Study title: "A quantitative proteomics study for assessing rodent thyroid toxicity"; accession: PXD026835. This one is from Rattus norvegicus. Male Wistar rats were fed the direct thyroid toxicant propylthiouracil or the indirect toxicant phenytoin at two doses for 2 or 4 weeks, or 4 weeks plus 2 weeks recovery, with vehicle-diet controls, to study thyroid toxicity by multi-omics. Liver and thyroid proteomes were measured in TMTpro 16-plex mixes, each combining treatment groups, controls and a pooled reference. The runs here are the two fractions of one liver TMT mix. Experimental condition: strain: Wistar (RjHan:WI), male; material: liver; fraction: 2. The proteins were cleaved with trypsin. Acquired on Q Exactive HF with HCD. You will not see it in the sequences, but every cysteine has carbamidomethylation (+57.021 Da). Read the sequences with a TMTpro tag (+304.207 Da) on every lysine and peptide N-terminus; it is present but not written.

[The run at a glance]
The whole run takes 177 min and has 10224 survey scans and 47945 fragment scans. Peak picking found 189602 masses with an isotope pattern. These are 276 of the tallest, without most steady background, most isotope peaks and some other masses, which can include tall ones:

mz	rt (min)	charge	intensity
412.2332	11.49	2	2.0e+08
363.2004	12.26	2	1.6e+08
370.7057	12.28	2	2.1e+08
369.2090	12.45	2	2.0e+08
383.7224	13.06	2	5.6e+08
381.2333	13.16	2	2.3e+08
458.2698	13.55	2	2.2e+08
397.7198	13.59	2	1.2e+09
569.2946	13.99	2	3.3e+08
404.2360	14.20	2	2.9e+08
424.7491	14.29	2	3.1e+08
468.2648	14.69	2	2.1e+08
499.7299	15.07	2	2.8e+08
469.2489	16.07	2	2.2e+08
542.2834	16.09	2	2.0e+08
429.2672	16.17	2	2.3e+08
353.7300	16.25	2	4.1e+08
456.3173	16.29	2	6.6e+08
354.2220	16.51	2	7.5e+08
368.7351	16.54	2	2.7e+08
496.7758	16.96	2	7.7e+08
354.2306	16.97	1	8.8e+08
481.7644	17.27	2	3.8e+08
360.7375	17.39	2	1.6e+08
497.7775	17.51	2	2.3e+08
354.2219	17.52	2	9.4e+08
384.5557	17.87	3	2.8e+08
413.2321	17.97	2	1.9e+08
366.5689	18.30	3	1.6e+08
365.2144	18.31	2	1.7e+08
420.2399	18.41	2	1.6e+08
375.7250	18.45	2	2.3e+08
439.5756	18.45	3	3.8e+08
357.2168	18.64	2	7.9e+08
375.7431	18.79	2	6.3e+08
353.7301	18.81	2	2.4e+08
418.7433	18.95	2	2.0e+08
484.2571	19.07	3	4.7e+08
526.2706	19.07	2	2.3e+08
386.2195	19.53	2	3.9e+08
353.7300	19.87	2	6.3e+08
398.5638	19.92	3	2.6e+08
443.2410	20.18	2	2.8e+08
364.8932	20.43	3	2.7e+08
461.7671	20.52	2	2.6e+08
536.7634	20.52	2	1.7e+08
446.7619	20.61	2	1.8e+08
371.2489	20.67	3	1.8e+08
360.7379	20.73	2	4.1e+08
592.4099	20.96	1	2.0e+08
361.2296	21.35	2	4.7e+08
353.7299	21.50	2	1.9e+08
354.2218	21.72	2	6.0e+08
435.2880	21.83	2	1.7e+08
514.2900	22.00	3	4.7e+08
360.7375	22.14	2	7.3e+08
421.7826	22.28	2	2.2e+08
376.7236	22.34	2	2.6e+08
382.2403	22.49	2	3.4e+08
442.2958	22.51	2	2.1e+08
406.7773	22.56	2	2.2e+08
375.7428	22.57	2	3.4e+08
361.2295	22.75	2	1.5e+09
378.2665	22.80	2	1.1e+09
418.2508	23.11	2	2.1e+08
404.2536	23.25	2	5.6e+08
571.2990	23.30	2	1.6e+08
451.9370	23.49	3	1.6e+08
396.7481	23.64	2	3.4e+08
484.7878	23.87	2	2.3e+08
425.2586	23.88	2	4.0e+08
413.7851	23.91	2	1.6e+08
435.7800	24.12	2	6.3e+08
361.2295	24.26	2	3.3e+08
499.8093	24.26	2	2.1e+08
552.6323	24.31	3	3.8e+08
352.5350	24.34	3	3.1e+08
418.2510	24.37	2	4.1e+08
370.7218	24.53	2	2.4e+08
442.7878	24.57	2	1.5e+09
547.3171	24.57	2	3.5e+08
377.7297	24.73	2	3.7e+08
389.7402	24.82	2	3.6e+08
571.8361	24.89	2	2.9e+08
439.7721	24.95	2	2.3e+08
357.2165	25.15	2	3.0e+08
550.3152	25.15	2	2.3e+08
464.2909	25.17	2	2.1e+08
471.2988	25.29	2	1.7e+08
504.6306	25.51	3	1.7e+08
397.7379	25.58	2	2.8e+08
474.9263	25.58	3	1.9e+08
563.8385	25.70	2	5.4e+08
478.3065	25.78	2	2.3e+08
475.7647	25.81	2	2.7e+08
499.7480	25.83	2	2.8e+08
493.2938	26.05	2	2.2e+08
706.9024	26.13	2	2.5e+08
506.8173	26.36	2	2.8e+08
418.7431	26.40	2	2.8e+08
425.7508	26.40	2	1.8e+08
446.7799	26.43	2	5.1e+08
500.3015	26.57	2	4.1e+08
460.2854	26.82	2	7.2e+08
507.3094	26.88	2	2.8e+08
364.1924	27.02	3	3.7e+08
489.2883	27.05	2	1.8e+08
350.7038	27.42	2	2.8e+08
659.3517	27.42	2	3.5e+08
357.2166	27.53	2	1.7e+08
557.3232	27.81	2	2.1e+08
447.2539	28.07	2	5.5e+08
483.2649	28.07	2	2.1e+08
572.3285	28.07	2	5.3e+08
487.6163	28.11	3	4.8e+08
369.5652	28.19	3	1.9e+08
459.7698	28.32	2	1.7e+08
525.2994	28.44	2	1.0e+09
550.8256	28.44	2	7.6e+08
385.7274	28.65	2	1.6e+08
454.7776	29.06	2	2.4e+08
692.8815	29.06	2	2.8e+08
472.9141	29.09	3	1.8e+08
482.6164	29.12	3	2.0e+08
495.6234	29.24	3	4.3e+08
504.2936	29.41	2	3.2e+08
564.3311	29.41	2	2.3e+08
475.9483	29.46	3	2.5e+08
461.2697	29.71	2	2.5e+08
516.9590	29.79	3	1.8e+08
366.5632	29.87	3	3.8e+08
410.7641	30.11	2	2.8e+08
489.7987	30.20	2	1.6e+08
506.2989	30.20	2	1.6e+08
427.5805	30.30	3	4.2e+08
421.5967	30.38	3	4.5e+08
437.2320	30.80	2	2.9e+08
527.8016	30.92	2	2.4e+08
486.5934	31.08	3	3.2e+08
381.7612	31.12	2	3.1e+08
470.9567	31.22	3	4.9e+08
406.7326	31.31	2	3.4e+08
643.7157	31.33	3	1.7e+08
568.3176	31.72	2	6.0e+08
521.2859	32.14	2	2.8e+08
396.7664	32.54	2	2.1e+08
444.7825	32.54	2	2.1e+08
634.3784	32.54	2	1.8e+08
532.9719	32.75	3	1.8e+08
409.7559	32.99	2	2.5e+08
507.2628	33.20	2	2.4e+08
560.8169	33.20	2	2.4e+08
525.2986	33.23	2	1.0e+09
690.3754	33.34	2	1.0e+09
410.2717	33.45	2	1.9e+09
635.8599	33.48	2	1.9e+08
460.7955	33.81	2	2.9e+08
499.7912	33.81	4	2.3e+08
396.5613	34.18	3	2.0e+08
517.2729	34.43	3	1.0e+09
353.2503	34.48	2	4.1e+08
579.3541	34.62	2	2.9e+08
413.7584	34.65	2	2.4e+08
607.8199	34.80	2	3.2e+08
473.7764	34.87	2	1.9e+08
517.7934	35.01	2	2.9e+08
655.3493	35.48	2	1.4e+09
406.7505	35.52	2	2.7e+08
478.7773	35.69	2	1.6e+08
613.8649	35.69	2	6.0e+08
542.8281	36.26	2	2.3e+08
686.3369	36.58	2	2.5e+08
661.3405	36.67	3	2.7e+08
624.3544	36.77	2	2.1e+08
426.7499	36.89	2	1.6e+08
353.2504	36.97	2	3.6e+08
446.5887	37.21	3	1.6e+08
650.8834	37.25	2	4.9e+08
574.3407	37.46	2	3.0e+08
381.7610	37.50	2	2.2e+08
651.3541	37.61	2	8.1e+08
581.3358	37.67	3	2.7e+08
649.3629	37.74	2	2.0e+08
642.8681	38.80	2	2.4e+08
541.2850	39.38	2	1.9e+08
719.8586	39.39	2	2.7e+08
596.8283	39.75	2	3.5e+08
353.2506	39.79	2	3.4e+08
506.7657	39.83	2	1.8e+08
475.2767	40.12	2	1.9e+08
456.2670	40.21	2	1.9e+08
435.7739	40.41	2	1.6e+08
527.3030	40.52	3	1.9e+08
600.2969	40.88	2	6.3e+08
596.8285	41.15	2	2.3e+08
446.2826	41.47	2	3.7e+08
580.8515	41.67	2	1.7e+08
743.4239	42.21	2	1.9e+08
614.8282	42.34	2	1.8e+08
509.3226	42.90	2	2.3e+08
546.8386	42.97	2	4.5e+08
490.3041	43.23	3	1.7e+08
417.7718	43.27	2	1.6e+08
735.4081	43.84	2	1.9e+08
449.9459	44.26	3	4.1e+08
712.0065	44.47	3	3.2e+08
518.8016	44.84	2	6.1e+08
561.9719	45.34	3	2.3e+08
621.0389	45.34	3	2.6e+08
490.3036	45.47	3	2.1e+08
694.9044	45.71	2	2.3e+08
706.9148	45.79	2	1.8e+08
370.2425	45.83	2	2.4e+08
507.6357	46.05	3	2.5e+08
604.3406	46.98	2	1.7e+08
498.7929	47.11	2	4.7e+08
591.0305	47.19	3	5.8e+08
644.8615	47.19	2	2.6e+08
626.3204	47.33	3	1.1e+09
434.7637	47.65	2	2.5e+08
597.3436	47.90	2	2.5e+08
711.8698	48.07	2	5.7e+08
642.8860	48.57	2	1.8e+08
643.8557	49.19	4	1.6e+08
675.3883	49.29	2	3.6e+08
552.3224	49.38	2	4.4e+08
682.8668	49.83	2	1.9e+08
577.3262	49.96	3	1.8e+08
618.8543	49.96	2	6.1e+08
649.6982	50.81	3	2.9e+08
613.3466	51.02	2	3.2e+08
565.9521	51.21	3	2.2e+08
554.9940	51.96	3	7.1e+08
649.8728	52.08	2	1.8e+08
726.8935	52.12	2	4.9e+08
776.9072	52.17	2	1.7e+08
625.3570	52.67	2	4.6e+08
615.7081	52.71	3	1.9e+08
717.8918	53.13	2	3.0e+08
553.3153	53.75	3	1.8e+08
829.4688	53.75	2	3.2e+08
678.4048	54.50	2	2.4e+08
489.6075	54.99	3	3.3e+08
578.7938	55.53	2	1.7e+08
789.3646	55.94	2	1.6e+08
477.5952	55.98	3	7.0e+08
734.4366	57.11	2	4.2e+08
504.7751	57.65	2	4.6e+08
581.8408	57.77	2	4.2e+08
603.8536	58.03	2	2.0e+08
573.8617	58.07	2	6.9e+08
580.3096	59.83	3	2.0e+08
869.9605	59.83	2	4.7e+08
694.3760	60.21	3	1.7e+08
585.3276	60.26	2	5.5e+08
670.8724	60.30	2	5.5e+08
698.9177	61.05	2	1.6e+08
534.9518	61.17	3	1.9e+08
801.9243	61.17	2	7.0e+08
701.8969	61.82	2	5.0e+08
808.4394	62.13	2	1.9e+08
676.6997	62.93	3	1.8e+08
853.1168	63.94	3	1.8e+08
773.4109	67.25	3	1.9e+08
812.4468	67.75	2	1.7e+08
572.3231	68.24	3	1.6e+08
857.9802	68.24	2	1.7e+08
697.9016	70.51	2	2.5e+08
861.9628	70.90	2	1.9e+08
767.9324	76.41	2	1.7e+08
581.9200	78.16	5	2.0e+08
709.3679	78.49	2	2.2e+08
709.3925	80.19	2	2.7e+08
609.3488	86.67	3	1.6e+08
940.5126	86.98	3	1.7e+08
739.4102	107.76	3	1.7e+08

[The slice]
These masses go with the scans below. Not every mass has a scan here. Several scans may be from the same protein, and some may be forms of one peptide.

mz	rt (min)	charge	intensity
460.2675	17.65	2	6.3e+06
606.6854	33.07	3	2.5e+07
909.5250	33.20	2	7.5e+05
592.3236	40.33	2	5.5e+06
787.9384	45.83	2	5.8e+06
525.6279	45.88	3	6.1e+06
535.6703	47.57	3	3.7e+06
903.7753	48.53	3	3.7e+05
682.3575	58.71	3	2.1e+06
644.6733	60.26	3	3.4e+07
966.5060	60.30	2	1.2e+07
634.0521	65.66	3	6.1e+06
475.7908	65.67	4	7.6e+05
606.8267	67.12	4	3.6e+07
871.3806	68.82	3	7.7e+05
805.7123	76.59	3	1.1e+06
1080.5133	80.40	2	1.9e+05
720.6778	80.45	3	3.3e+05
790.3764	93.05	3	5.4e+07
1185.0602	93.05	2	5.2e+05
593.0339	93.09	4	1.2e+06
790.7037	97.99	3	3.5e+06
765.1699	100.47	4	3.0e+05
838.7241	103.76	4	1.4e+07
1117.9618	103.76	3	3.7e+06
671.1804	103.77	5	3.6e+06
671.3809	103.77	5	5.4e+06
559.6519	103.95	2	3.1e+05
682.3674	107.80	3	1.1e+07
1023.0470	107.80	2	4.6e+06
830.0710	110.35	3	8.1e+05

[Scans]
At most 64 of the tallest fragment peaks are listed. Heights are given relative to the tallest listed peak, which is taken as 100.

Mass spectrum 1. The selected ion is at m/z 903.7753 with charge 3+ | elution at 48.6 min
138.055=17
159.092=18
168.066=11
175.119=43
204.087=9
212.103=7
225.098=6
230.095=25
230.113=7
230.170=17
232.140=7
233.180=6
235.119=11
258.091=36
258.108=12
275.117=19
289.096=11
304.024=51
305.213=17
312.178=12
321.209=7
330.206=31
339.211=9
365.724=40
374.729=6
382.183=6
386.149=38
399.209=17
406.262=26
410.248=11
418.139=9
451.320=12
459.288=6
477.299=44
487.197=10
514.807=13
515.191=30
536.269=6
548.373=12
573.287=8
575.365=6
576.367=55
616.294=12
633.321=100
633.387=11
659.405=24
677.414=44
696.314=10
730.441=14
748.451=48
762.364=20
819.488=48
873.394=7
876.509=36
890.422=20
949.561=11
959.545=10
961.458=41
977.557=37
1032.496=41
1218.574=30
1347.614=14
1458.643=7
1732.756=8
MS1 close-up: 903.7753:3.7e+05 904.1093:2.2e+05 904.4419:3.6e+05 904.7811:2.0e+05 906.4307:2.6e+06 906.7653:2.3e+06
Fragment annotation:
- y1 +R, 175.12
- y2 +H, 312.18
- y3 +S, 399.21
- y4 +H, 536.27
- y5 +P, 633.32
- y6 +E, 762.36
- y7 +Q, 890.42
- y8 +A, 961.46
- y9 +A, 1032.50
- y10 +W, 1218.57
- y11 +E, 1347.61
- y14 +PCQ, 1732.76
- b1 +T, 406.26
- b2 +A, 477.30
- b3 +V, 576.37
- b4 +T, 677.41
- b5 +A, 748.45
- b6 +A, 819.49
- b7 +G, 876.51
- b8 +T, 977.56
- y3-NH3, 382.18
- y5-NH3, 616.29
- y7-NH3, 873.39
- y12-NH3, 1458.64
- b2-H2O, 459.29
- b4-H2O, 659.41
- b5-H2O, 730.44
- b8-H2O, 959.55
- a3, 548.37
- a8, 949.56
- AGT-H2O internal, 212.10
- HS internal, 225.10
- PC-CO internal, 230.10
- AGT internal, 230.11
- PH internal, 235.12
- PC internal, 258.09
- QE internal, 258.11
- CQ internal, 289.10
- PCQ internal, 386.15
- CQE internal, 418.14
- TPCQ internal, 487.20
- PCQE internal, 515.19
- Imm-W, 159.09
- intact tag, 305.21
What it could be:
  TAVTAAGTPCQEWAAQEPHSHR, very high, 99%
Protein: Plasminogen (Plg, Q01177)

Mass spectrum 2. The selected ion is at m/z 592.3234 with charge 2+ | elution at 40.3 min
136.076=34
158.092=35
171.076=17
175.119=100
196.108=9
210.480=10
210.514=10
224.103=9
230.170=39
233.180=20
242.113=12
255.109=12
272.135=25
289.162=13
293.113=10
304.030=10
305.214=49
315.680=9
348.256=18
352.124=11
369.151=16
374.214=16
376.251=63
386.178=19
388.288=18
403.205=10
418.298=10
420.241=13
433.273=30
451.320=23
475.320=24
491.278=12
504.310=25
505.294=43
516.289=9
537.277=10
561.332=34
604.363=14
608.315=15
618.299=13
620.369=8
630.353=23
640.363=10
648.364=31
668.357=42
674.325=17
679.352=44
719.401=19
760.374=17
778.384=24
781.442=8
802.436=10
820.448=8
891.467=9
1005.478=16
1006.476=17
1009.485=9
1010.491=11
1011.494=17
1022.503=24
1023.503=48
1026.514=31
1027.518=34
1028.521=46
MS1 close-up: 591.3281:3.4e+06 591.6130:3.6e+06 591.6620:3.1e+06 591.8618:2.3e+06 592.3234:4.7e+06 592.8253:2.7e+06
Fragment annotation:
- y1 +R, 175.12
- y2 +N, 289.16
- y3 +N, 403.21
- y4 +L, 516.29
- y5 +Y, 679.35
- b1 +A, 376.25
- b2 +E, 505.29
- b3 +Y, 668.36
- b4 +L, 781.44
- y1-NH3, 158.09
- y2-NH3, 272.14
- y3-NH3, 386.18
- a1, 348.26
- a3, 640.36
- Imm-Y, 136.08
- intact tag, 305.21
What it could be:
  AEYLNNR, very high, 99%
Protein: Plasminogen (Plg, Q01177)

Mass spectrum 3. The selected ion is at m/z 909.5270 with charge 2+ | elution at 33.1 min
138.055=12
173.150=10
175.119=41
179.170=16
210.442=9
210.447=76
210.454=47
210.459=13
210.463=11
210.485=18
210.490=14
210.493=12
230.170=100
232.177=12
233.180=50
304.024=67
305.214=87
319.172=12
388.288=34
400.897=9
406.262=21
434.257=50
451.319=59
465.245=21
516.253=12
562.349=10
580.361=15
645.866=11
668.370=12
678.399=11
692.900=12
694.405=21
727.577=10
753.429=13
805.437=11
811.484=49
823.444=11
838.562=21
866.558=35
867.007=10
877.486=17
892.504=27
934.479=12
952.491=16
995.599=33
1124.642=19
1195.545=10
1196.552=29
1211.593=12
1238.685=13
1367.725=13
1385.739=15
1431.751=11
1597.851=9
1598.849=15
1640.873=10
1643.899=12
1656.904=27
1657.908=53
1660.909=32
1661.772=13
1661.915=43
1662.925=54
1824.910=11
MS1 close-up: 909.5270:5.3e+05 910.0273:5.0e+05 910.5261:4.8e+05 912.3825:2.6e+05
Fragment annotation:
- y1 +K, 451.32
- y2 +E, 580.36
- y3 +N, 694.41
- y4 +E, 823.44
- y5 +E, 952.49
- y6^2+ +K, 692.90
- b1 +E, 434.26
- b2 +K, 866.56
- b3 +E, 995.60
- b4 +E, 1124.64
- b5 +N, 1238.69
- b6 +E, 1367.73
- y2-H2O, 562.35
- y4-H2O, 805.44
- y5-H2O, 934.48
- a1, 406.26
- a2, 838.56
- intact tag, 305.21
What it could be:
  EKEENEK, very high, 99%
Protein: Proteasome subunit alpha type-7 (Psma7, P48004)

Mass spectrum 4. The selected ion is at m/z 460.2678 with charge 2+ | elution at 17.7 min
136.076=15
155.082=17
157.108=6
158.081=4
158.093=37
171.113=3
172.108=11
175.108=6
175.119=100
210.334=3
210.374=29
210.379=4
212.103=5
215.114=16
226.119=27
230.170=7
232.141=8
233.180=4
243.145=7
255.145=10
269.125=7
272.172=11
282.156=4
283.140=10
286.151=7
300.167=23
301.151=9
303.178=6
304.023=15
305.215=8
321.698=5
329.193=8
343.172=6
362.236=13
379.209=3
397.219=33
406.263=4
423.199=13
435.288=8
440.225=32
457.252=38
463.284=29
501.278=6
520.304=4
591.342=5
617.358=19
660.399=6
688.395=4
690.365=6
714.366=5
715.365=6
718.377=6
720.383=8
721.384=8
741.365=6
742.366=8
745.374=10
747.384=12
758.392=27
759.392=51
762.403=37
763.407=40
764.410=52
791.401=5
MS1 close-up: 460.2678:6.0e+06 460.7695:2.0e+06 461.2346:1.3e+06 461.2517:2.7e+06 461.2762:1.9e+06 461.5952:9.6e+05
Fragment annotation:
- y1 +R, 175.12
- y2 +G, 232.14
- y3 +A, 303.18
- y5 +PG, 457.25
- b1 +G, 362.24
- b2 +T, 463.28
- b4 +PG, 617.36
- b5 +A, 688.40
- y1-H2O, 157.11
- y1-NH3, 158.09
- y2-NH3, 215.11
- y3-NH3, 286.15
- y4-NH3, 343.17
- y5-NH3, 440.23
- a2, 435.29
- a5, 660.40
- PGA internal, 226.12
- PGAG internal, 283.14
- intact tag, 305.22
What it could be:
  GTPGAGR, low, 55%
Protein: Plasminogen (Plg, Q01177), if the peptide is right

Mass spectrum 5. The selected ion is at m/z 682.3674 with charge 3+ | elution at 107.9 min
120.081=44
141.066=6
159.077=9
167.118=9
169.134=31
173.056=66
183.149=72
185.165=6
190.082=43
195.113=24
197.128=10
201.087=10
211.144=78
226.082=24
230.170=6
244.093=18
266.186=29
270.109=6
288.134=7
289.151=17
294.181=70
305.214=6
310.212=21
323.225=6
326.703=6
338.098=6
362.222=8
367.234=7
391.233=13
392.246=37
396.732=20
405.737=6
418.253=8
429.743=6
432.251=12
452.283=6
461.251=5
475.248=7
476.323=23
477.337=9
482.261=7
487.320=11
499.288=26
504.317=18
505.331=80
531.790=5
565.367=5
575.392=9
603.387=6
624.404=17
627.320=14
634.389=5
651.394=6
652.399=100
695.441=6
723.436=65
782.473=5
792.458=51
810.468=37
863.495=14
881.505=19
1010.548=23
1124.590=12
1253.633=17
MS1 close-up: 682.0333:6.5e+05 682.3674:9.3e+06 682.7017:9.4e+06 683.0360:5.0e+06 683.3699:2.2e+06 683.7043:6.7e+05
Fragment annotation:
- y2 +GN, 190.08
- y3 +V, 289.15
- y5 +PL, 499.29
- y8 +PPV, 792.46
- b1 +S, 392.25
- b2 +L, 505.33
- b3 +F, 652.40
- b4 +A, 723.44
- b5 +S, 810.47
- b6 +A, 881.51
- b7 +E, 1010.55
- b8 +N, 1124.59
- b9 +E, 1253.63
- y2-NH3, 173.06
- y5-NH3, 482.26
- b2-H2O, 487.32
- b3-H2O, 634.39
- b6-H2O, 863.50
- a2, 477.34
- a3, 624.40
- a4, 695.44
- a5, 782.47
- AS-H2O internal, 141.07
- AS internal, 159.08
- PP-CO internal, 167.12
- PV-CO internal, 169.13
- PL-CO internal, 183.15
- PP internal, 195.11
- PV internal, 197.13
- AE internal, 201.09
- PL internal, 211.14
- EN-H2O internal, 226.08
- EN internal, 244.09
- PPV internal, 294.18
- VPL internal, 310.21
- PLVG internal, 367.23
- PPVP internal, 391.23
- PPVPL internal, 504.32
- PPVPLV internal, 603.39
- Imm-F, 120.08
- intact tag, 305.21
What it could be:
  SLFASAENEPPVPLVGN, very high, 99%
Protein: Carbonic anhydrase 3 (Ca3, P14141)

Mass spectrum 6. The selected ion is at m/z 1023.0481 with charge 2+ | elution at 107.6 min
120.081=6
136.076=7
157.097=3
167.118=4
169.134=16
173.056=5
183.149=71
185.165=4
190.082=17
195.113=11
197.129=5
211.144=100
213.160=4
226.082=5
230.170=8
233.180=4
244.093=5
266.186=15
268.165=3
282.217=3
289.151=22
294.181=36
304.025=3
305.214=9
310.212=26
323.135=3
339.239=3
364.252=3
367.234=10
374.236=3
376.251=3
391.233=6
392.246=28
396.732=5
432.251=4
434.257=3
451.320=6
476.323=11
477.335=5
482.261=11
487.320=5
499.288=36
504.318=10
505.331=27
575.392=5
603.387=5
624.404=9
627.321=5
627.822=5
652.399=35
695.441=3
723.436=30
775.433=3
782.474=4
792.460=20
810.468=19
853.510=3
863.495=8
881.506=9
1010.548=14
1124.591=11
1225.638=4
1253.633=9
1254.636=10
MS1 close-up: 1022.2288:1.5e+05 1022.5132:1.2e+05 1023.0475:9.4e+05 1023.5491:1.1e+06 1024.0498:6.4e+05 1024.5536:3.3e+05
Same neutral mass as scan 5, at another charge and at about the same time. Shared peaks include scan 5's b6, b7, b8, b9, y2, y3, y5 and y8.
Fragment annotation:
- y2 +GN, 190.08
- y3 +V, 289.15
- y5 +PL, 499.29
- y8 +PPV, 792.46
- b1 +S, 392.25
- b2 +L, 505.33
- b3 +F, 652.40
- b4 +A, 723.44
- b5 +S, 810.47
- b6 +A, 881.51
- b7 +E, 1010.55
- b8 +N, 1124.59
- b9 +E, 1253.63
- y2-NH3, 173.06
- y5-NH3, 482.26
- y8-NH3, 775.43
- b2-H2O, 487.32
- b6-H2O, 863.50
- a1, 364.25
- a2, 477.34
- a3, 624.40
- a4, 695.44
- a5, 782.47
- a6, 853.51
- a9, 1225.64
- VG internal, 157.10
- PP-CO internal, 167.12
- PV-CO internal, 169.13
- PL-CO internal, 183.15
- LV-CO internal, 185.17
- PP internal, 195.11
- PV internal, 197.13
- PL internal, 211.14
- LV internal, 213.16
- EN-H2O internal, 226.08
- EN internal, 244.09
- PPV internal, 294.18
- VPL internal, 310.21
- PLVG internal, 367.23
- PPVP internal, 391.23
- PPVPL internal, 504.32
- PPVPLV internal, 603.39
- Imm-F, 120.08
- intact tag, 305.21
- b9 13C, 1254.64
What it could be:
  SLFASAENEPPVPLVGN, very high, 99%
Protein: Carbonic anhydrase 3 (Ca3, P14141)

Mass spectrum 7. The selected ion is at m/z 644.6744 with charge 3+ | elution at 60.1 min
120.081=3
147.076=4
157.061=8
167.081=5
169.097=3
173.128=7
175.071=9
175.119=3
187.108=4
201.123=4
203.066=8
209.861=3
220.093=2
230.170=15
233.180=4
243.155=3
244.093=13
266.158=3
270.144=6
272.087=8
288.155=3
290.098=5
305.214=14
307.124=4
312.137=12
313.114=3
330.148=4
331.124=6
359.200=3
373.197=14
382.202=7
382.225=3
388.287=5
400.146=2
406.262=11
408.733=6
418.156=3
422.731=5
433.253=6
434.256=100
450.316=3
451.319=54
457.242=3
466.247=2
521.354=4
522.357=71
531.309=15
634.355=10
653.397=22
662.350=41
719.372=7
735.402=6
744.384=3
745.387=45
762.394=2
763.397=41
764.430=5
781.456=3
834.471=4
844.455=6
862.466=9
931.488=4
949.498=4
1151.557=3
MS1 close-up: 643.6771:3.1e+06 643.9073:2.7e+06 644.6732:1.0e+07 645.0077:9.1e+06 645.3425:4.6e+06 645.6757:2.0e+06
Fragment annotation:
- y1 +K, 451.32
- y2 +A, 522.36
- y3 +M, 653.40
- y4 +Q, 781.46
- b1 +E, 434.26
- b2 +P, 531.31
- b3 +M, 662.35
- b4 +T, 763.40
- b5 +V, 862.47
- b6 +S, 949.50
- b8 +SD, 1151.56
- y4-NH3, 764.43
- b4-H2O, 745.39
- b5-H2O, 844.46
- b6-H2O, 931.49
- a1, 406.26
- a3, 634.36
- a4, 735.40
- a5, 834.47
- SS-CO internal, 147.08
- SS-H2O internal, 157.06
- VS-H2O internal, 169.10
- TV-CO internal, 173.13
- SS internal, 175.07
- VS internal, 187.11
- TV internal, 201.12
- SD internal, 203.07
- DQ internal, 244.09
- TVS-H2O internal, 270.14
- SSD-H2O internal, 272.09
- TVS internal, 288.16
- SSD internal, 290.10
- PMT-H2O internal, 312.14
- SDQ-H2O internal, 313.11
- PMT internal, 330.15
- SDQ internal, 331.12
- SSDQ internal, 418.16
- intact tag, 305.21
What it could be:
  EPMTVSSDQMAK, very high, 99%
Protein: Carbonic anhydrase 3 (Ca3, P14141)

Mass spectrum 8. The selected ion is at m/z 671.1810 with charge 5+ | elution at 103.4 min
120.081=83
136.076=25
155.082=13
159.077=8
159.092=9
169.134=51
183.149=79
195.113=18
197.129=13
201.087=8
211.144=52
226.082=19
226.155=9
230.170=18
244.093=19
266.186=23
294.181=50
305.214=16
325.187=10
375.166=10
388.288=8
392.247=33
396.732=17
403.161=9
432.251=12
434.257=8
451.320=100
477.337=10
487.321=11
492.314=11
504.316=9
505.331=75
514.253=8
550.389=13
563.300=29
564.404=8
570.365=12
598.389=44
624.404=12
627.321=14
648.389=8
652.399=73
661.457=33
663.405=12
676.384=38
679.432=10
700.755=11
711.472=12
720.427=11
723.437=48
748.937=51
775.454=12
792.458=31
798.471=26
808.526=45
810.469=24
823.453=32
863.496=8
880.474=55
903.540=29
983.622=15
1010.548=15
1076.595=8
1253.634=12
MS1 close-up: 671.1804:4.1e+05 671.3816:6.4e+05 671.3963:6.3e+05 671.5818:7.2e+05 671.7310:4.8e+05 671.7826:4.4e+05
Relative to scan 6, this peptide measures about 1306.79 Da heavier. Recurring here: that scan's b1, b2, b3, b4, b5, b7 and b9.
Fragment annotation:
- y1 +K, 451.32
- y2 +I, 564.40
- y3 +P, 661.46
- y6 +PPQ, 983.62
- y6^2+, 492.31
- y7^2+ +R, 570.37
- y8^2+ +W, 663.41
- y9^2+ +N, 720.43
- y10^2+ +G, 748.94
- y11^2+ +V, 798.47
- y13^2+ +PL, 903.54
- b1 +S, 392.25
- b2 +L, 505.33
- b3 +F, 652.40
- b4 +A, 723.44
- b5 +S, 810.47
- b7 +AE, 1010.55
- b9 +NE, 1253.63
- b2-H2O, 487.32
- b5-H2O, 792.46
- b6-H2O, 863.50
- a2, 477.34
- a3, 624.40
- AS internal, 159.08
- PV-CO internal, 169.13
- PL-CO internal, 183.15
- PP internal, 195.11
- PV internal, 197.13
- AE internal, 201.09
- PL internal, 211.14
- EN-H2O internal, 226.08
- EN internal, 244.09
- PPV internal, 294.18
- PPVPL internal, 504.32
- GNWR internal, 514.25
- Imm-F, 120.08
- Imm-W, 159.09
- intact tag, 305.21
What it could be:
  SLFASAENEPPVPLVGNWRPPQPIK, very high, 99%
Protein: Carbonic anhydrase 3 (Ca3, P14141)

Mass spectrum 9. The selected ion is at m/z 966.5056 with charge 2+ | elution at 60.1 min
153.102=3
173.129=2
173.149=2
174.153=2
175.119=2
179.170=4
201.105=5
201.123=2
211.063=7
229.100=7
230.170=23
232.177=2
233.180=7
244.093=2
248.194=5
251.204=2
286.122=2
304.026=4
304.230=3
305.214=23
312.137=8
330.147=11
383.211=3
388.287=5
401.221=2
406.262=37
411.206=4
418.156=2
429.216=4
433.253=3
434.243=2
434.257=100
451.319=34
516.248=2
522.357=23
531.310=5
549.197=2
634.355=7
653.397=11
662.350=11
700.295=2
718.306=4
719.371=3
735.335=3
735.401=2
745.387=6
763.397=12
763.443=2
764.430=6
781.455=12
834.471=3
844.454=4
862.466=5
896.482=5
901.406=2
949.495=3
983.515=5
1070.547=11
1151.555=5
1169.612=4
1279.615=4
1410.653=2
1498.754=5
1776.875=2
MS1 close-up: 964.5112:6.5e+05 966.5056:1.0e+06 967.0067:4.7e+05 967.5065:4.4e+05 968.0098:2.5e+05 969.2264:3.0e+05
Same neutral mass as scan 7, in a different charge state and at about the same time. The peaks in common include scan 7's b4, b5, b6, b8, y1, y2, y3 and y4.
Fragment annotation:
- y1 +K, 451.32
- y2 +A, 522.36
- y3 +M, 653.40
- y4 +Q, 781.46
- y5 +D, 896.48
- y6 +S, 983.52
- y7 +S, 1070.55
- y8 +V, 1169.61
- y11 +PMT, 1498.75
- b1 +E, 434.26
- b2 +P, 531.31
- b3 +M, 662.35
- b4 +T, 763.40
- b5 +V, 862.47
- b6 +S, 949.50
- b8 +SD, 1151.56
- b9 +Q, 1279.62
- b10 +M, 1410.65
- y4-H2O, 763.44
- y4-NH3, 764.43
- b4-H2O, 745.39
- b5-H2O, 844.45
- a1, 406.26
- a3, 634.36
- a4, 735.40
- a5, 834.47
- TV-CO internal, 173.13
- PM-CO internal, 201.11
- TV internal, 201.12
- PM internal, 229.10
- DQ internal, 244.09
- PMT-H2O internal, 312.14
- PMT internal, 330.15
- SSDQ internal, 418.16
- PMTV internal, 429.22
- PMTVS internal, 516.25
- intact tag, 305.21
What it could be:
  EPMTVSSDQMAK, very high, 99%
Protein: Carbonic anhydrase 3 (Ca3, P14141)

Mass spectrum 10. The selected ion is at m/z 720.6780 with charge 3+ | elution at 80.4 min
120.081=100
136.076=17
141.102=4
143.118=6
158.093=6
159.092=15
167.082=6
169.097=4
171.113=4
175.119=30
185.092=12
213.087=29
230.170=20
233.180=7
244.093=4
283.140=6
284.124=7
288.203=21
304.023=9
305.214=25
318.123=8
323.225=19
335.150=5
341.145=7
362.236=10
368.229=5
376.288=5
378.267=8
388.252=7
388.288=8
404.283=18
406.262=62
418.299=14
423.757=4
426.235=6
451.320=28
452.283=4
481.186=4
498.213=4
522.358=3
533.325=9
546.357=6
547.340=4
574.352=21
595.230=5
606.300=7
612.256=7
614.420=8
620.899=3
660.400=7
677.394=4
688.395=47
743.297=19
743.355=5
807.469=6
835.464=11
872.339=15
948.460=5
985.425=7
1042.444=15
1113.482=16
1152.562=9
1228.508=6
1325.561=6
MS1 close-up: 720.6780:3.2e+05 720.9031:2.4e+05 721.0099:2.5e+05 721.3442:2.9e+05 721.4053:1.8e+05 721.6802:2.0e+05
Fragment annotation:
- y1 +R, 175.12
- y2 +C, 335.15
- y3 +Y, 498.21
- y4 +N, 612.26
- y5 +M, 743.30
- y6 +E, 872.34
- y7 +L, 985.43
- y8 +G, 1042.44
- y9 +A, 1113.48
- y10 +D, 1228.51
- y11 +P, 1325.56
- b1 +T, 406.26
- b3 +PA, 574.35
- b4 +N, 688.40
- b5 +F, 835.46
- y1-NH3, 158.09
- y2-NH3, 318.12
- y3-NH3, 481.19
- y4-NH3, 595.23
- a1, 378.27
- a3, 546.36
- a4, 660.40
- a5, 807.47
- PA-CO internal, 141.10
- GL-CO internal, 143.12
- PA internal, 169.10
- GL internal, 171.11
- PD-CO internal, 185.09
- PD internal, 213.09
- DAG internal, 244.09
- PAN internal, 283.14
- PDA internal, 284.12
- PDAG internal, 341.15
- Imm-F, 120.08
- Imm-Y, 136.08
- intact tag, 305.21
What it could be:
  TPANFPDAGLEMNYCR, very high, 99%
Protein: Plasminogen (Plg, Q01177)

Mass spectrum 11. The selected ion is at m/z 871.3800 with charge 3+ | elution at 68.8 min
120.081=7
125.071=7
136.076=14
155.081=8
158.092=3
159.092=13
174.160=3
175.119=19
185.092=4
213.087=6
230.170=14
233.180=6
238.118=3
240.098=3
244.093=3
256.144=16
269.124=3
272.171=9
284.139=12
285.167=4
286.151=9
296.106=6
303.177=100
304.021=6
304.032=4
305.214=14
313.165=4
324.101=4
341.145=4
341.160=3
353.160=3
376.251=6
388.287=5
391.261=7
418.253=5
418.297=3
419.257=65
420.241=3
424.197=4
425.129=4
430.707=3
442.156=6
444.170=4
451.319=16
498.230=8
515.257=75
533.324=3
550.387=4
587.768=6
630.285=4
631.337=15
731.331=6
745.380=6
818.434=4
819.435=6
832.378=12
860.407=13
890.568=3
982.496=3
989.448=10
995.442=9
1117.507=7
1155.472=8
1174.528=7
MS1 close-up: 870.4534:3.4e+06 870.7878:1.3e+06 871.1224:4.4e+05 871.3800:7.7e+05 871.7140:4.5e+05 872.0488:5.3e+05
Fragment annotation:
- y1 +R, 175.12
- y2 +Q, 303.18
- y4 +PD, 515.26
- y5 +D, 630.29
- y6 +T, 731.33
- y7 +T, 832.38
- y8 +Y, 995.44
- y9 +C, 1155.47
- b1 +N, 419.26
- b3 +PD, 631.34
- b4 +N, 745.38
- b5 +D, 860.41
- b6 +E, 989.45
- b7 +Q, 1117.51
- b8 +G, 1174.53
- y1-NH3, 158.09
- y2-H2O, 285.17
- y2-NH3, 286.15
- a1, 391.26
- GP internal, 155.08
- PD-CO internal, 185.09
- PD internal, 213.09
- DQ internal, 244.09
- PW-CO internal, 256.14
- PW internal, 284.14
- CY-CO internal, 296.11
- CY internal, 324.10
- PDQ internal, 341.15
- GPW internal, 341.16
- PDND internal, 442.16
- PWC internal, 444.17
- Imm-Y, 136.08
- Imm-W, 159.09
- intact tag, 305.21
What it could be:
  NPDNDEQGPWCYTTDPDQR, very high, 99%
Protein: Plasminogen (Plg, Q01177)

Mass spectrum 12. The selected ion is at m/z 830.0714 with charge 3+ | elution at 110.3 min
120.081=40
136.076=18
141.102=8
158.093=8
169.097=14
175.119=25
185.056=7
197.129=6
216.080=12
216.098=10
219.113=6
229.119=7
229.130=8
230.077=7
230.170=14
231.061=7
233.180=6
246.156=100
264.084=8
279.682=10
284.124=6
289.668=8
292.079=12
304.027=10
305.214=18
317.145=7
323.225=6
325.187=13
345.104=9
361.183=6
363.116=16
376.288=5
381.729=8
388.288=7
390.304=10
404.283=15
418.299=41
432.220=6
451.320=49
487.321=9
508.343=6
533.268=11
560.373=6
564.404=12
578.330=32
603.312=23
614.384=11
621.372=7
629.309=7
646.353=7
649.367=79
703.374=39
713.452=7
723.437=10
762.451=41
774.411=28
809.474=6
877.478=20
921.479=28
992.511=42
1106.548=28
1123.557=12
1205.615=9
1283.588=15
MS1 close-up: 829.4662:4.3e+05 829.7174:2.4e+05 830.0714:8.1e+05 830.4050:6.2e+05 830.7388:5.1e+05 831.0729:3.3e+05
Fragment annotation:
- y1 +R, 175.12
- y2 +A, 246.16
- y3 +D, 361.18
- y4 +A, 432.22
- y5 +T, 533.27
- y6 +L, 646.35
- y7 +G, 703.37
- y8 +A, 774.41
- y9 +F, 921.48
- y11 +MA, 1123.56
- y12 +C, 1283.59
- b1 +I, 418.30
- b2 +C, 578.33
- b3 +A, 649.37
- b4 +L, 762.45
- b5 +D, 877.48
- b6 +D, 992.51
- b7 +N, 1106.55
- b8 +V, 1205.62
- y1-NH3, 158.09
- y2-NH3, 229.13
- a1, 390.30
- a3, 621.37
- AF internal, 219.11
- LD internal, 229.12
- DN internal, 230.08
- DD internal, 231.06
- CM-CO internal, 264.08
- CM internal, 292.08
- DDN internal, 345.10
- CMA internal, 363.12
- Imm-F, 120.08
- intact tag, 305.21
What it could be:
  ICALDDNVCMAFAGLTADAR, very high, 99%
Protein: a variant or close relative of Proteasome subunit alpha type-7 (Psma7, P48004)

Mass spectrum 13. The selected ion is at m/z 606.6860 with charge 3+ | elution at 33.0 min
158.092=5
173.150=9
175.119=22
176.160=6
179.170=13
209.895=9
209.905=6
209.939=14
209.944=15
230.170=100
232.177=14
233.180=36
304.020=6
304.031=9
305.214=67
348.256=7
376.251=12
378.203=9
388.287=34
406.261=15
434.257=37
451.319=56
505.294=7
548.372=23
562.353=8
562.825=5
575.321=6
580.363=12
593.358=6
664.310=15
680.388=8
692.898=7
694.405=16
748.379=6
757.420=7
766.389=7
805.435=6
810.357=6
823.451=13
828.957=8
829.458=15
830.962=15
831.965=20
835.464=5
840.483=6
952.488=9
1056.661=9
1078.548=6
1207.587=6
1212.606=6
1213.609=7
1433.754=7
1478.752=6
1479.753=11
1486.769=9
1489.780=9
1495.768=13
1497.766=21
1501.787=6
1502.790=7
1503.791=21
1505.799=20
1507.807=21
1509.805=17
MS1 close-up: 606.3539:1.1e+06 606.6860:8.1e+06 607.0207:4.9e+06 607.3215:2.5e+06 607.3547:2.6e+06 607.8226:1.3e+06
The same neutral mass as scan 3, in a different charge state and at about the same time. The peaks in common include scan 3's b1, y1, y2, y3, y4, y5 and y6^2+.
Fragment annotation:
- y1 +K, 451.32
- y2 +E, 580.36
- y3 +N, 694.41
- y4 +E, 823.45
- y5 +E, 952.49
- y6^2+ +K, 692.90
- b1 +E, 434.26
- b4^2+ +KEE, 562.83
- y2-H2O, 562.35
- y4-H2O, 805.44
- a1, 406.26
- intact tag, 305.21
What it could be:
  EKEENEK, very high, 99%
Protein: Proteasome subunit alpha type-7 (Psma7, P48004)

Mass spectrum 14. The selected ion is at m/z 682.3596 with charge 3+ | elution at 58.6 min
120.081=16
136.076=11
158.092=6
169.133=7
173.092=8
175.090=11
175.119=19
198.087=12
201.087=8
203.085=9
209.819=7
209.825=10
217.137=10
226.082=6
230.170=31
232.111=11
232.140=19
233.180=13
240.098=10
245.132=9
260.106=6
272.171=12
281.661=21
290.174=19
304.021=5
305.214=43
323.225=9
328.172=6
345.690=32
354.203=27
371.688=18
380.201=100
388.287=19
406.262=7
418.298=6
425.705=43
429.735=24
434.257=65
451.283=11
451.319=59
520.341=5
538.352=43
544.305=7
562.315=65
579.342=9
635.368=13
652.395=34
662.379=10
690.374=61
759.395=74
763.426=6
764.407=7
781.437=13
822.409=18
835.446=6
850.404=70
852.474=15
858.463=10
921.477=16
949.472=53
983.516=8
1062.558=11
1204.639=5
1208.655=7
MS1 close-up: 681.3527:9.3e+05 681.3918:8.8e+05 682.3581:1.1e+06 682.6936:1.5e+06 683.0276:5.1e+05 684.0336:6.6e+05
Fragment annotation:
- y1 +K, 451.32
- y2 +S, 538.35
- y3 +N, 652.40
- y4 +E, 781.44
- y5 +A, 852.47
- y6 +M, 983.52
- b1 +E, 434.26
- b2 +Q, 562.32
- b3 +Q, 690.37
- b4 +C, 850.40
- b5 +V, 949.47
- b6 +I, 1062.56
- y2-H2O, 520.34
- y3-NH3, 635.37
- y4-H2O, 763.43
- y4-NH3, 764.41
- y5-NH3, 835.45
- b2-H2O, 544.31
- a1, 406.26
- a3, 662.38
- a4, 822.41
- a5, 921.48
- AE-CO internal, 173.09
- MA-CO internal, 175.09
- AE internal, 201.09
- MA internal, 203.09
- IM-CO internal, 217.14
- CV-CO internal, 232.11
- IM internal, 245.13
- CV internal, 260.11
- intact tag, 305.21
What it could be:
  EQQCVIMAENSK, very high, 99%
Protein: Plasminogen (Plg, Q01177)

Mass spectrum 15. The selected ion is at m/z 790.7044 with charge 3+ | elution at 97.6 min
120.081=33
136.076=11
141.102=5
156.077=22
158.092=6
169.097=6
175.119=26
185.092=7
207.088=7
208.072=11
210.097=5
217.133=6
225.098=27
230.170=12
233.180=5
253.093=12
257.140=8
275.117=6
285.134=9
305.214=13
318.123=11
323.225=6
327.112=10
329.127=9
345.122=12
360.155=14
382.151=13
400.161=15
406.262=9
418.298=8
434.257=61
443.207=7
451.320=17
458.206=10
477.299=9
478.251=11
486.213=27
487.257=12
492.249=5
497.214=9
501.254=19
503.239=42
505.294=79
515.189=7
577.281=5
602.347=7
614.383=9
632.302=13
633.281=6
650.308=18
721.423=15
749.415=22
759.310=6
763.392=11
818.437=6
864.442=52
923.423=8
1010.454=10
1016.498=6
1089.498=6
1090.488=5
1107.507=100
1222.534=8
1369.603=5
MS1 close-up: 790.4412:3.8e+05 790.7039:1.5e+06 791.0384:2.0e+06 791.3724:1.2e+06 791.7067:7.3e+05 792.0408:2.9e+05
Fragment annotation:
- y1 +R, 175.12
- y4 +PAC, 503.24
- y5 +F, 650.31
- y6 +L, 763.39
- y7 +C, 923.42
- y8 +S, 1010.45
- y9 +P, 1107.51
- y10 +D, 1222.53
- y11 +F, 1369.60
- b1 +E, 434.26
- b2 +A, 505.29
- b3 +P, 602.35
- b4 +F, 749.42
- b5 +N[+0.9840], 864.44
- b6^2+ +H, 501.25
- b8^2+ +FD, 632.30
- y1-NH3, 158.09
- y2-NH3, 318.12
- y4-NH3, 486.21
- y5-NH3, 633.28
- y8-NH3^2+, 497.21
- y9-H2O, 1089.50
- y9-NH3, 1090.49
- b6-H2O^2+, 492.25
- a1, 406.26
- a2, 477.30
- a4, 721.42
- AP-CO internal, 141.10
- AP internal, 169.10
- PS internal, 185.09
- N[+0.9840]H-CO internal, 225.10
- N[+0.9840]H internal, 253.09
- HF-CO internal, 257.14
- HF internal, 285.13
- PSC-H2O internal, 327.11
- PAC internal, 329.13
- PSC internal, 345.12
- PFN[+0.9840] internal, 360.16
- FN[+0.9840]H internal, 400.16
- PSCL internal, 458.21
- N[+0.9840]HFD internal, 515.19
- PFN[+0.9840]HFD internal, 759.31
- Imm-F, 120.08
- intact tag, 305.21
What it could be:
  EAPFN[+0.9840]HFDPSCLFPACR, very high, 99%
Protein: Carbonic anhydrase 3 (Ca3, P14141)

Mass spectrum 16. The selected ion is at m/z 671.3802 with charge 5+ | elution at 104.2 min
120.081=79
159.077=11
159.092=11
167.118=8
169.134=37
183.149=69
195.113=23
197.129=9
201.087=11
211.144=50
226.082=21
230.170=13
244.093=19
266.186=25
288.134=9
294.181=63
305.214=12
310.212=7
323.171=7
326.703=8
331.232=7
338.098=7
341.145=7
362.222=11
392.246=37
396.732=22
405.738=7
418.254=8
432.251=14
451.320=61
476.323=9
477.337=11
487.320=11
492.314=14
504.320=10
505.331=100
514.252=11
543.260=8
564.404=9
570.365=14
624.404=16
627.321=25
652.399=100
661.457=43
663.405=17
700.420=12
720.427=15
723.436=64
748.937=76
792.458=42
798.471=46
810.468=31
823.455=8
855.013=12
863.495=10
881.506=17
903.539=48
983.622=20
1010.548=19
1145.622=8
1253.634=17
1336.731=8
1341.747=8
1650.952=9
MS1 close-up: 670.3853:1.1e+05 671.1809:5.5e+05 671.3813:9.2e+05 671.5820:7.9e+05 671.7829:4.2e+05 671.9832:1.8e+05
Fragment annotation:
- y1 +K, 451.32
- y2 +I, 564.40
- y3 +P, 661.46
- y3^2+, 331.23
- y6 +PPQ, 983.62
- y6^2+, 492.31
- y7^2+ +R, 570.37
- y8^2+ +W, 663.41
- y9^2+ +N, 720.43
- y10^2+ +G, 748.94
- y11^2+ +V, 798.47
- y12^2+ +L, 855.01
- y13^2+ +P, 903.54
- y16^3+ +PPV, 700.42
- b1 +S, 392.25
- b2 +L, 505.33
- b3 +F, 652.40
- b4 +A, 723.44
- b5 +S, 810.47
- b6 +A, 881.51
- b7 +E, 1010.55
- b9 +NE, 1253.63
- y22-H2O^2+, 1341.75
- b2-H2O, 487.32
- b5-H2O, 792.46
- b6-H2O, 863.50
- a2, 477.34
- a3, 624.40
- AS internal, 159.08
- PP-CO internal, 167.12
- PV-CO internal, 169.13
- PL-CO internal, 183.15
- PP internal, 195.11
- PV internal, 197.13
- AE internal, 201.09
- PL internal, 211.14
- EN-H2O internal, 226.08
- EN internal, 244.09
- PPV internal, 294.18
- VPL internal, 310.21
- PPQ internal, 323.17
- NEP internal, 341.15
- PPVPL internal, 504.32
- GNWR internal, 514.25
- Imm-F, 120.08
- Imm-W, 159.09
- intact tag, 305.21
What it could be:
  SLFASAENEPPVPLVGNWRPPQPIK via the M+1 peak, very high, 99%
Protein: Carbonic anhydrase 3 (Ca3, P14141)

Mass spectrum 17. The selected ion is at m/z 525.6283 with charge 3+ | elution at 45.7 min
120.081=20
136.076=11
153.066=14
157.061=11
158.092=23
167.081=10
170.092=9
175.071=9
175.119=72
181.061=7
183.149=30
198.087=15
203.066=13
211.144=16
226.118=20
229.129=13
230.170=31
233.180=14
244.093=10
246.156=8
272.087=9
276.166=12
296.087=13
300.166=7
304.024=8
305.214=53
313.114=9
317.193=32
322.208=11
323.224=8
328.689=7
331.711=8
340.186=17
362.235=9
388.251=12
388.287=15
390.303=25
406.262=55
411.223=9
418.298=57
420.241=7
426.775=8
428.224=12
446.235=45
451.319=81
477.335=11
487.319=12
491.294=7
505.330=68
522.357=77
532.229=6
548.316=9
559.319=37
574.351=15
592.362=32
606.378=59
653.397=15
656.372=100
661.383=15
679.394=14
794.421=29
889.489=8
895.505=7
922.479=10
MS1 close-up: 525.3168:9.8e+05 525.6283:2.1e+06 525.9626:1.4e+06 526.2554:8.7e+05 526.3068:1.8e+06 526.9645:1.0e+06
Compared with scan 9, the neutral mass is about 357.13 Da lighter. Shared peaks include that scan's y1, y2 and y3. Shifted by that mass: that scan's b4 to 406.26 (b1 here), b5 to 505.33 (b2 here), b6 to 592.36 (b3 here), b8 to 794.42 (b5 here), b9 to 922.48 (b6 here).
Fragment annotation:
- y1 +K, 451.32
- y2 +A, 522.36
- y3 +M, 653.40
- b1 +T, 406.26
- b2 +V, 505.33
- b3 +S, 592.36
- b4 +S, 679.39
- b5 +D, 794.42
- b6 +Q, 922.48
- b2-H2O, 487.32
- b3-H2O, 574.35
- b4-H2O, 661.38
- a2, 477.34
- intact tag, 305.21
What it could be:
  TVSSDQMAK, very high, 99%
Protein: Carbonic anhydrase 3 (Ca3, P14141)

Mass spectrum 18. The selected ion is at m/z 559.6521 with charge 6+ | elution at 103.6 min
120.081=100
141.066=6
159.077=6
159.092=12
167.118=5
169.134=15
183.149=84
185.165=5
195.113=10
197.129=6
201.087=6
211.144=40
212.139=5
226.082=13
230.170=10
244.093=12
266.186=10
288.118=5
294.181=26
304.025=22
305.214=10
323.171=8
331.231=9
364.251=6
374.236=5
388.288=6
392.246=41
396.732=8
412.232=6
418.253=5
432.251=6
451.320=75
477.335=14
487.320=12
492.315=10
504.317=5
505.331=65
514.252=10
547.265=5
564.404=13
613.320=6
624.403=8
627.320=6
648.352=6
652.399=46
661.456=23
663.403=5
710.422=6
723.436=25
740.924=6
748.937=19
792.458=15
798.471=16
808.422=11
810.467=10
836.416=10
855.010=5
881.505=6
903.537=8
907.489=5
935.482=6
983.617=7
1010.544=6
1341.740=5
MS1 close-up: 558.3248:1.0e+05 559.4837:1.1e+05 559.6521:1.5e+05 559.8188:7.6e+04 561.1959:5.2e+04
Fragment annotation:
- y1 +K, 451.32
- y2 +I, 564.40
- y3 +P, 661.46
- y3^2+, 331.23
- y6 +PPQ, 983.62
- y6^2+, 492.32
- y8^2+ +WR, 663.40
- y10^2+ +GN, 748.94
- y11^2+ +V, 798.47
- y12^2+ +L, 855.01
- y13^2+ +P, 903.54
- b1 +S, 392.25
- b2 +L, 505.33
- b3 +F, 652.40
- b4 +A, 723.44
- b5 +S, 810.47
- b6 +A, 881.51
- b7 +E, 1010.54
- y22-H2O^2+, 1341.74
- b2-H2O, 487.32
- b5-H2O, 792.46
- a1, 364.25
- a2, 477.34
- a3, 624.40
- AS-H2O internal, 141.07
- AS internal, 159.08
- PP-CO internal, 167.12
- PV-CO internal, 169.13
- PL-CO internal, 183.15
- PP internal, 195.11
- PV internal, 197.13
- AE internal, 201.09
- PL internal, 211.14
- EN-H2O internal, 226.08
- EN internal, 244.09
- SAE internal, 288.12
- PPV internal, 294.18
- PPQ internal, 323.17
- PPVPL internal, 504.32
- GNWR internal, 514.25
- Imm-F, 120.08
- Imm-W, 159.09
- intact tag, 305.21
What it could be:
  SLFASAENEPPVPLVGNWRPPQPIK via the M+1 peak, very high, 99%
Protein: Carbonic anhydrase 3 (Ca3, P14141)

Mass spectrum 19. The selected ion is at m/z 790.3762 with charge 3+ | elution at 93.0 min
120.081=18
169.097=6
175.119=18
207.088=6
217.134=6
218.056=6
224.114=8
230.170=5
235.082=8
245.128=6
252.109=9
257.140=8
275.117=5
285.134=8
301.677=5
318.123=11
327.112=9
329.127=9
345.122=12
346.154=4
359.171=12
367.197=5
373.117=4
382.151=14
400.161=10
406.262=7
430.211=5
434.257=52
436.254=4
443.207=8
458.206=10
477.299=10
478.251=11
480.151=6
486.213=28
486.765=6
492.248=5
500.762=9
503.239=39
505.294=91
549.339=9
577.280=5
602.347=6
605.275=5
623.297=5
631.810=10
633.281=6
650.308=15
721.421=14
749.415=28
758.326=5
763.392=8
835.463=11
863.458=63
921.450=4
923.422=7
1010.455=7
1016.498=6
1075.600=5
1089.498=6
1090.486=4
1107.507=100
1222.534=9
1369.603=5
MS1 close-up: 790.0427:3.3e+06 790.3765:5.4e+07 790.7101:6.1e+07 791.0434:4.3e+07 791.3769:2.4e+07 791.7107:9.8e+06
Relative to scan 15, the neutral mass is about 0.98 Da lighter. The peaks in common include scan 15's y4, y5, y6, y7, y8, y9, y10 and y11. Shifted by that mass, divided by the ion's charge: that scan's b5 to 863.46, b6^2+ to 500.76, b8^2+ to 631.81.
Fragment annotation:
- y1 +R, 175.12
- y4 +PAC, 503.24
- y5 +F, 650.31
- y6 +L, 763.39
- y7 +C, 923.42
- y8 +S, 1010.46
- y9 +P, 1107.51
- y10 +D, 1222.53
- y11 +F, 1369.60
- b1 +E, 434.26
- b2 +A, 505.29
- b3 +P, 602.35
- b4 +F, 749.42
- b5 +N, 863.46
- b6^2+ +H, 500.76
- b8^2+ +FD, 631.81
- y2-NH3, 318.12
- y4-NH3, 486.21
- y5-NH3, 633.28
- y9-H2O, 1089.50
- y9-NH3, 1090.49
- b6-NH3^2+, 492.25
- b8-NH3^2+, 623.30
- a1, 406.26
- a2, 477.30
- a4, 721.42
- a5, 835.46
- AP internal, 169.10
- PF-CO internal, 217.13
- NH-CO internal, 224.11
- PF internal, 245.13
- NH internal, 252.11
- HF-CO internal, 257.14
- HF internal, 285.13
- PSC-H2O internal, 327.11
- PAC internal, 329.13
- PSC internal, 345.12
- PFN internal, 359.17
- HFD internal, 400.16
- APFN internal, 430.21
- PSCL internal, 458.21
- PSCLF internal, 605.28
- PFNHFD internal, 758.33
- Imm-F, 120.08
What it could be:
  EAPFNHFDPSCLFPACR, very high, 99%
Protein: Carbonic anhydrase 3 (Ca3, P14141)

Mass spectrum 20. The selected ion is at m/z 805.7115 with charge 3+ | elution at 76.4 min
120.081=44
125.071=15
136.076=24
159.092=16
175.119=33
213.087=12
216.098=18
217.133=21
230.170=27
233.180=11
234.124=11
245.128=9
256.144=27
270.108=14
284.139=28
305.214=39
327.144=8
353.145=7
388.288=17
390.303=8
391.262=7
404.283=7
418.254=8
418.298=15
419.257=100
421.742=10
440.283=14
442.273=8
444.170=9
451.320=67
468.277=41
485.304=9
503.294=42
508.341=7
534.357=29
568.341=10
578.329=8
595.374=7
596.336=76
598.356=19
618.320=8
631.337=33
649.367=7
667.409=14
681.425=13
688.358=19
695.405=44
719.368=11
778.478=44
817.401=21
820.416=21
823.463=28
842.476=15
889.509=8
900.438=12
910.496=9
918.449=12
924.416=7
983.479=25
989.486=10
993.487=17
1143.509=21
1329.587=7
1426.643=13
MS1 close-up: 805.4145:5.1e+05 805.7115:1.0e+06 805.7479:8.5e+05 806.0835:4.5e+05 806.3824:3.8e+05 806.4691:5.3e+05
Fragment annotation:
- y1 +R, 175.12
- y4 +SQL, 503.29
- y5 +D, 618.32
- y6 +T, 719.37
- y7 +T, 820.42
- y8 +Y, 983.48
- y9 +C, 1143.51
- y10 +W, 1329.59
- y11 +P, 1426.64
- b1 +N, 419.26
- b3 +PD, 631.34
- b4 +G, 688.36
- b5 +E, 817.40
- b6 +T, 918.45
- b7 +A, 989.49
- b6-H2O, 900.44
- a1, 391.26
- PDG internal, 270.11
- PWC internal, 444.17
- Imm-Y, 136.08
- Imm-W, 159.09
- intact tag, 305.21
What it could be:
  NPDGETAPWCYTTDSQLR, very high, 99%
Protein: Plasminogen (Plg, Q01177)

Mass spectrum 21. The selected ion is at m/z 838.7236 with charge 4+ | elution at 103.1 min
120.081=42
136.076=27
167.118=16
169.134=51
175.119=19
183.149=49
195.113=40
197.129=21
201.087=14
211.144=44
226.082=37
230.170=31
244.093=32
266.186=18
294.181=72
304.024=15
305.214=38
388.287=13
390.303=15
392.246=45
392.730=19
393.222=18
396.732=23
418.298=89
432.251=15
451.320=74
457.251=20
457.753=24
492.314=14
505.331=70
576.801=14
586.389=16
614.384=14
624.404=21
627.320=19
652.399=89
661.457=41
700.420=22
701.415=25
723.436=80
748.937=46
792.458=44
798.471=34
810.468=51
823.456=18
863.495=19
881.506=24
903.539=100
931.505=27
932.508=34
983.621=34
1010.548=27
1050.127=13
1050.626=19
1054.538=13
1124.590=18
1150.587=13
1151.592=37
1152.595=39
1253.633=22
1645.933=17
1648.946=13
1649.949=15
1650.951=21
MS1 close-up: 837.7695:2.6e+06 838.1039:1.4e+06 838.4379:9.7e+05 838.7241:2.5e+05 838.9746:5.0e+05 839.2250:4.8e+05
The same neutral mass as scan 8, in a different charge state and at about the same time. The peaks in common include scan 8's b9, y1, y3, y6, y6^2+, y10^2+, y11^2+ and y13^2+.
Fragment annotation:
- y1 +K, 451.32
- y3 +PI, 661.46
- y6 +PPQ, 983.62
- y6^2+, 492.31
- y10^2+, 748.94
- y11^2+ +V, 798.47
- y13^2+ +PL, 903.54
- y16^2+ +PPV, 1050.13
- y16^3+, 700.42
- b1 +S, 392.25
- b2 +L, 505.33
- b3 +F, 652.40
- b4 +A, 723.44
- b5 +S, 810.47
- b6 +A, 881.51
- b7 +E, 1010.55
- b8 +N, 1124.59
- b9 +E, 1253.63
- b5-H2O, 792.46
- b6-H2O, 863.50
- a3, 624.40
- PP-CO internal, 167.12
- PV-CO internal, 169.13
- PL-CO internal, 183.15
- PP internal, 195.11
- PV internal, 197.13
- AE internal, 201.09
- PL internal, 211.14
- EN-H2O internal, 226.08
- EN internal, 244.09
- PPV internal, 294.18
- Imm-F, 120.08
- intact tag, 305.21
- y16^2+ 13C, 1050.63
What it could be:
  SLFASAENEPPVPLVGNWRPPQPIK, very high, 99%
Protein: Carbonic anhydrase 3 (Ca3, P14141)

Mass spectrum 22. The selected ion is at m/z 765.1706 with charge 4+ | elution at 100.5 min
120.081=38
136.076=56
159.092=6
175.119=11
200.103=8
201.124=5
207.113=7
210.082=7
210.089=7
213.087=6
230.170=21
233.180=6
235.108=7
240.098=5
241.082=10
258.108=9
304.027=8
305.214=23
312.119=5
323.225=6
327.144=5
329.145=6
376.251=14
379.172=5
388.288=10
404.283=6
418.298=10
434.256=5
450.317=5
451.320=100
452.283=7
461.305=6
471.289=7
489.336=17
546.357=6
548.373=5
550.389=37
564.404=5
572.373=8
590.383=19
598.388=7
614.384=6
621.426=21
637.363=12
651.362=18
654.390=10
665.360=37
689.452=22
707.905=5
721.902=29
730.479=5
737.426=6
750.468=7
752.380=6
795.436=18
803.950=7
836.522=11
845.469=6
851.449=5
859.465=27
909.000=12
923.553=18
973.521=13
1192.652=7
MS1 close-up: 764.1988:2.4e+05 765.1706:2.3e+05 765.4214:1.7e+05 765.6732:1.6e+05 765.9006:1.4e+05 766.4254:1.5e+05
Fragment annotation:
- y1 +K, 451.32
- y2 +V, 550.39
- y3 +A, 621.43
- y4 +E, 750.47
- b1 +A, 376.25
- b2 +I, 489.34
- b3 +T, 590.38
- b4 +V, 689.45
- b5 +F, 836.52
- b6 +S, 923.55
- b9 +PDG, 1192.65
- b10^2+ +H, 665.36
- b11^2+ +L, 721.90
- b12^2+ +F, 795.44
- b13^2+ +Q, 859.47
- b14^2+ +V, 909.00
- b15^2+ +E, 973.52
- b3-H2O, 572.37
- AQ internal, 200.10
- TV internal, 201.12
- FS-CO internal, 207.11
- PD internal, 213.09
- FS internal, 235.11
- QE-H2O internal, 240.10
- QE internal, 258.11
- AQE internal, 329.15
- Imm-F, 120.08
- Imm-Y, 136.08
- intact tag, 305.21
What it could be:
  AITVFSPDGHLFQVEYAQEAVK, very high, 99%
Protein: Proteasome subunit alpha type-7 (Psma7, P48004)

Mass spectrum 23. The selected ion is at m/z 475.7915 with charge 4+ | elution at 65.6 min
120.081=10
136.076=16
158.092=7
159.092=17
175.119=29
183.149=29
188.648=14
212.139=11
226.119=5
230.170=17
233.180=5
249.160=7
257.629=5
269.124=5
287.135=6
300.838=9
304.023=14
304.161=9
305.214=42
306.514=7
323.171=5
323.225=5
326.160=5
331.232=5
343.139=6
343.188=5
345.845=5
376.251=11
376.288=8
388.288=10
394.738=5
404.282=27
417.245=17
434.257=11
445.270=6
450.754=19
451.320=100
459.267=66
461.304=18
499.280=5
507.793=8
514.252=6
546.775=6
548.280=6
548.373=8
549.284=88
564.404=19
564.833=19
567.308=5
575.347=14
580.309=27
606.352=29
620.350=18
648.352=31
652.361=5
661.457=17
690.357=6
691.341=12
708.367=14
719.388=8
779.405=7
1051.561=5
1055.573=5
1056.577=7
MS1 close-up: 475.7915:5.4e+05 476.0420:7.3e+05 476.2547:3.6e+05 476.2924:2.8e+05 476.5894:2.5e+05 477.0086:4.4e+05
Against scan 8, this peptide measures about 1451.73 Da lighter. Shared peaks include scan 8's y1, y2 and y3.
Fragment annotation:
- y1 +K, 451.32
- y2 +I, 564.40
- y3 +P, 661.46
- y3^2+, 331.23
- b1 +V, 404.28
- b2 +G, 461.30
- b3 +N, 575.35
- b5^2+ +WR, 459.27
- b6^2+ +P, 507.79
- b8^2+ +PQ, 620.35
- b5-NH3^2+, 450.75
- b6-NH3^2+, 499.28
- a1, 376.29
- PPQ internal, 323.17
- GNWR internal, 514.25
- Imm-W, 159.09
- intact tag, 305.21
What it could be:
  VGNWRPPQPIK, very high, 99%
Protein: Carbonic anhydrase 3 (Ca3, P14141)

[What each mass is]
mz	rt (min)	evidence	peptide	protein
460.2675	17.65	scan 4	GTPGAGR (uncertain)	Plg, if the peptide is right
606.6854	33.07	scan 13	EKEENEK	Psma7
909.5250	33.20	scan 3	EKEENEK	Psma7
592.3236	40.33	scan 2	AEYLNNR	Plg
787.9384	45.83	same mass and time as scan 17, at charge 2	TVSSDQMAK	Ca3
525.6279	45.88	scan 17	TVSSDQMAK	Ca3
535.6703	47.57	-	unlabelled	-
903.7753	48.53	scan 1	TAVTAAGTPCQEWAAQEPHSHR	Plg
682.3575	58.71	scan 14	EQQCVIMAENSK	Plg
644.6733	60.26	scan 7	EPMTVSSDQMAK	Ca3
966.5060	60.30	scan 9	EPMTVSSDQMAK	Ca3
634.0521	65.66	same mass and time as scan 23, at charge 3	VGNWRPPQPIK	Ca3
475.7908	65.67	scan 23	VGNWRPPQPIK	Ca3
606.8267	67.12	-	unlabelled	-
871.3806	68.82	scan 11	NPDNDEQGPWCYTTDPDQR	Plg
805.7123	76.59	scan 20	NPDGETAPWCYTTDSQLR	Plg
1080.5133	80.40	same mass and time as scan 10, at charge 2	TPANFPDAGLEMNYCR	Plg
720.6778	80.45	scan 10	TPANFPDAGLEMNYCR	Plg
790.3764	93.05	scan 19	EAPFNHFDPSCLFPACR	Ca3
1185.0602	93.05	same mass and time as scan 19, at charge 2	EAPFNHFDPSCLFPACR	Ca3
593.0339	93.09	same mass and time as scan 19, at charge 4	EAPFNHFDPSCLFPACR	Ca3
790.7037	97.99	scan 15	EAPFN[+0.9840]HFDPSCLFPACR	Ca3
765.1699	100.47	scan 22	AITVFSPDGHLFQVEYAQEAVK	Psma7
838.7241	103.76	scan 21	SLFASAENEPPVPLVGNWRPPQPIK	Ca3
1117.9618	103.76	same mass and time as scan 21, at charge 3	SLFASAENEPPVPLVGNWRPPQPIK	Ca3
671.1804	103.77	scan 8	SLFASAENEPPVPLVGNWRPPQPIK	Ca3
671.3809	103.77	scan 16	SLFASAENEPPVPLVGNWRPPQPIK via the M+1 peak	Ca3
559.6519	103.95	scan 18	SLFASAENEPPVPLVGNWRPPQPIK via the M+1 peak	Ca3
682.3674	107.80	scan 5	SLFASAENEPPVPLVGN	Ca3
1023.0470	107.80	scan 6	SLFASAENEPPVPLVGN	Ca3
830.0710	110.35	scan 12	ICALDDNVCMAFAGLTADAR	a variant or close relative of Psma7

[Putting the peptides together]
- Scans 1, 2, 10, 11, 14 and 20: 6 peptides of Plasminogen (Plg, Q01177). These scans cover residues 70-81, 154-172, 326-343, 411-426, 493-514 and 734-740 of its 812 residues. Scan 4 may belong here too.
- Scans 3, 12, 13 and 22: 3 peptides of Proteasome subunit alpha type-7 (Psma7, P48004) or of its close relatives.
- Scans 5, 6, 7, 8, 9, 15, 16, 17, 18, 19, 21 and 23: 6 peptides of Carbonic anhydrase 3 (Ca3, P14141). These scans cover residues 172-188, 213-224 and 227-251 of its 260 residues.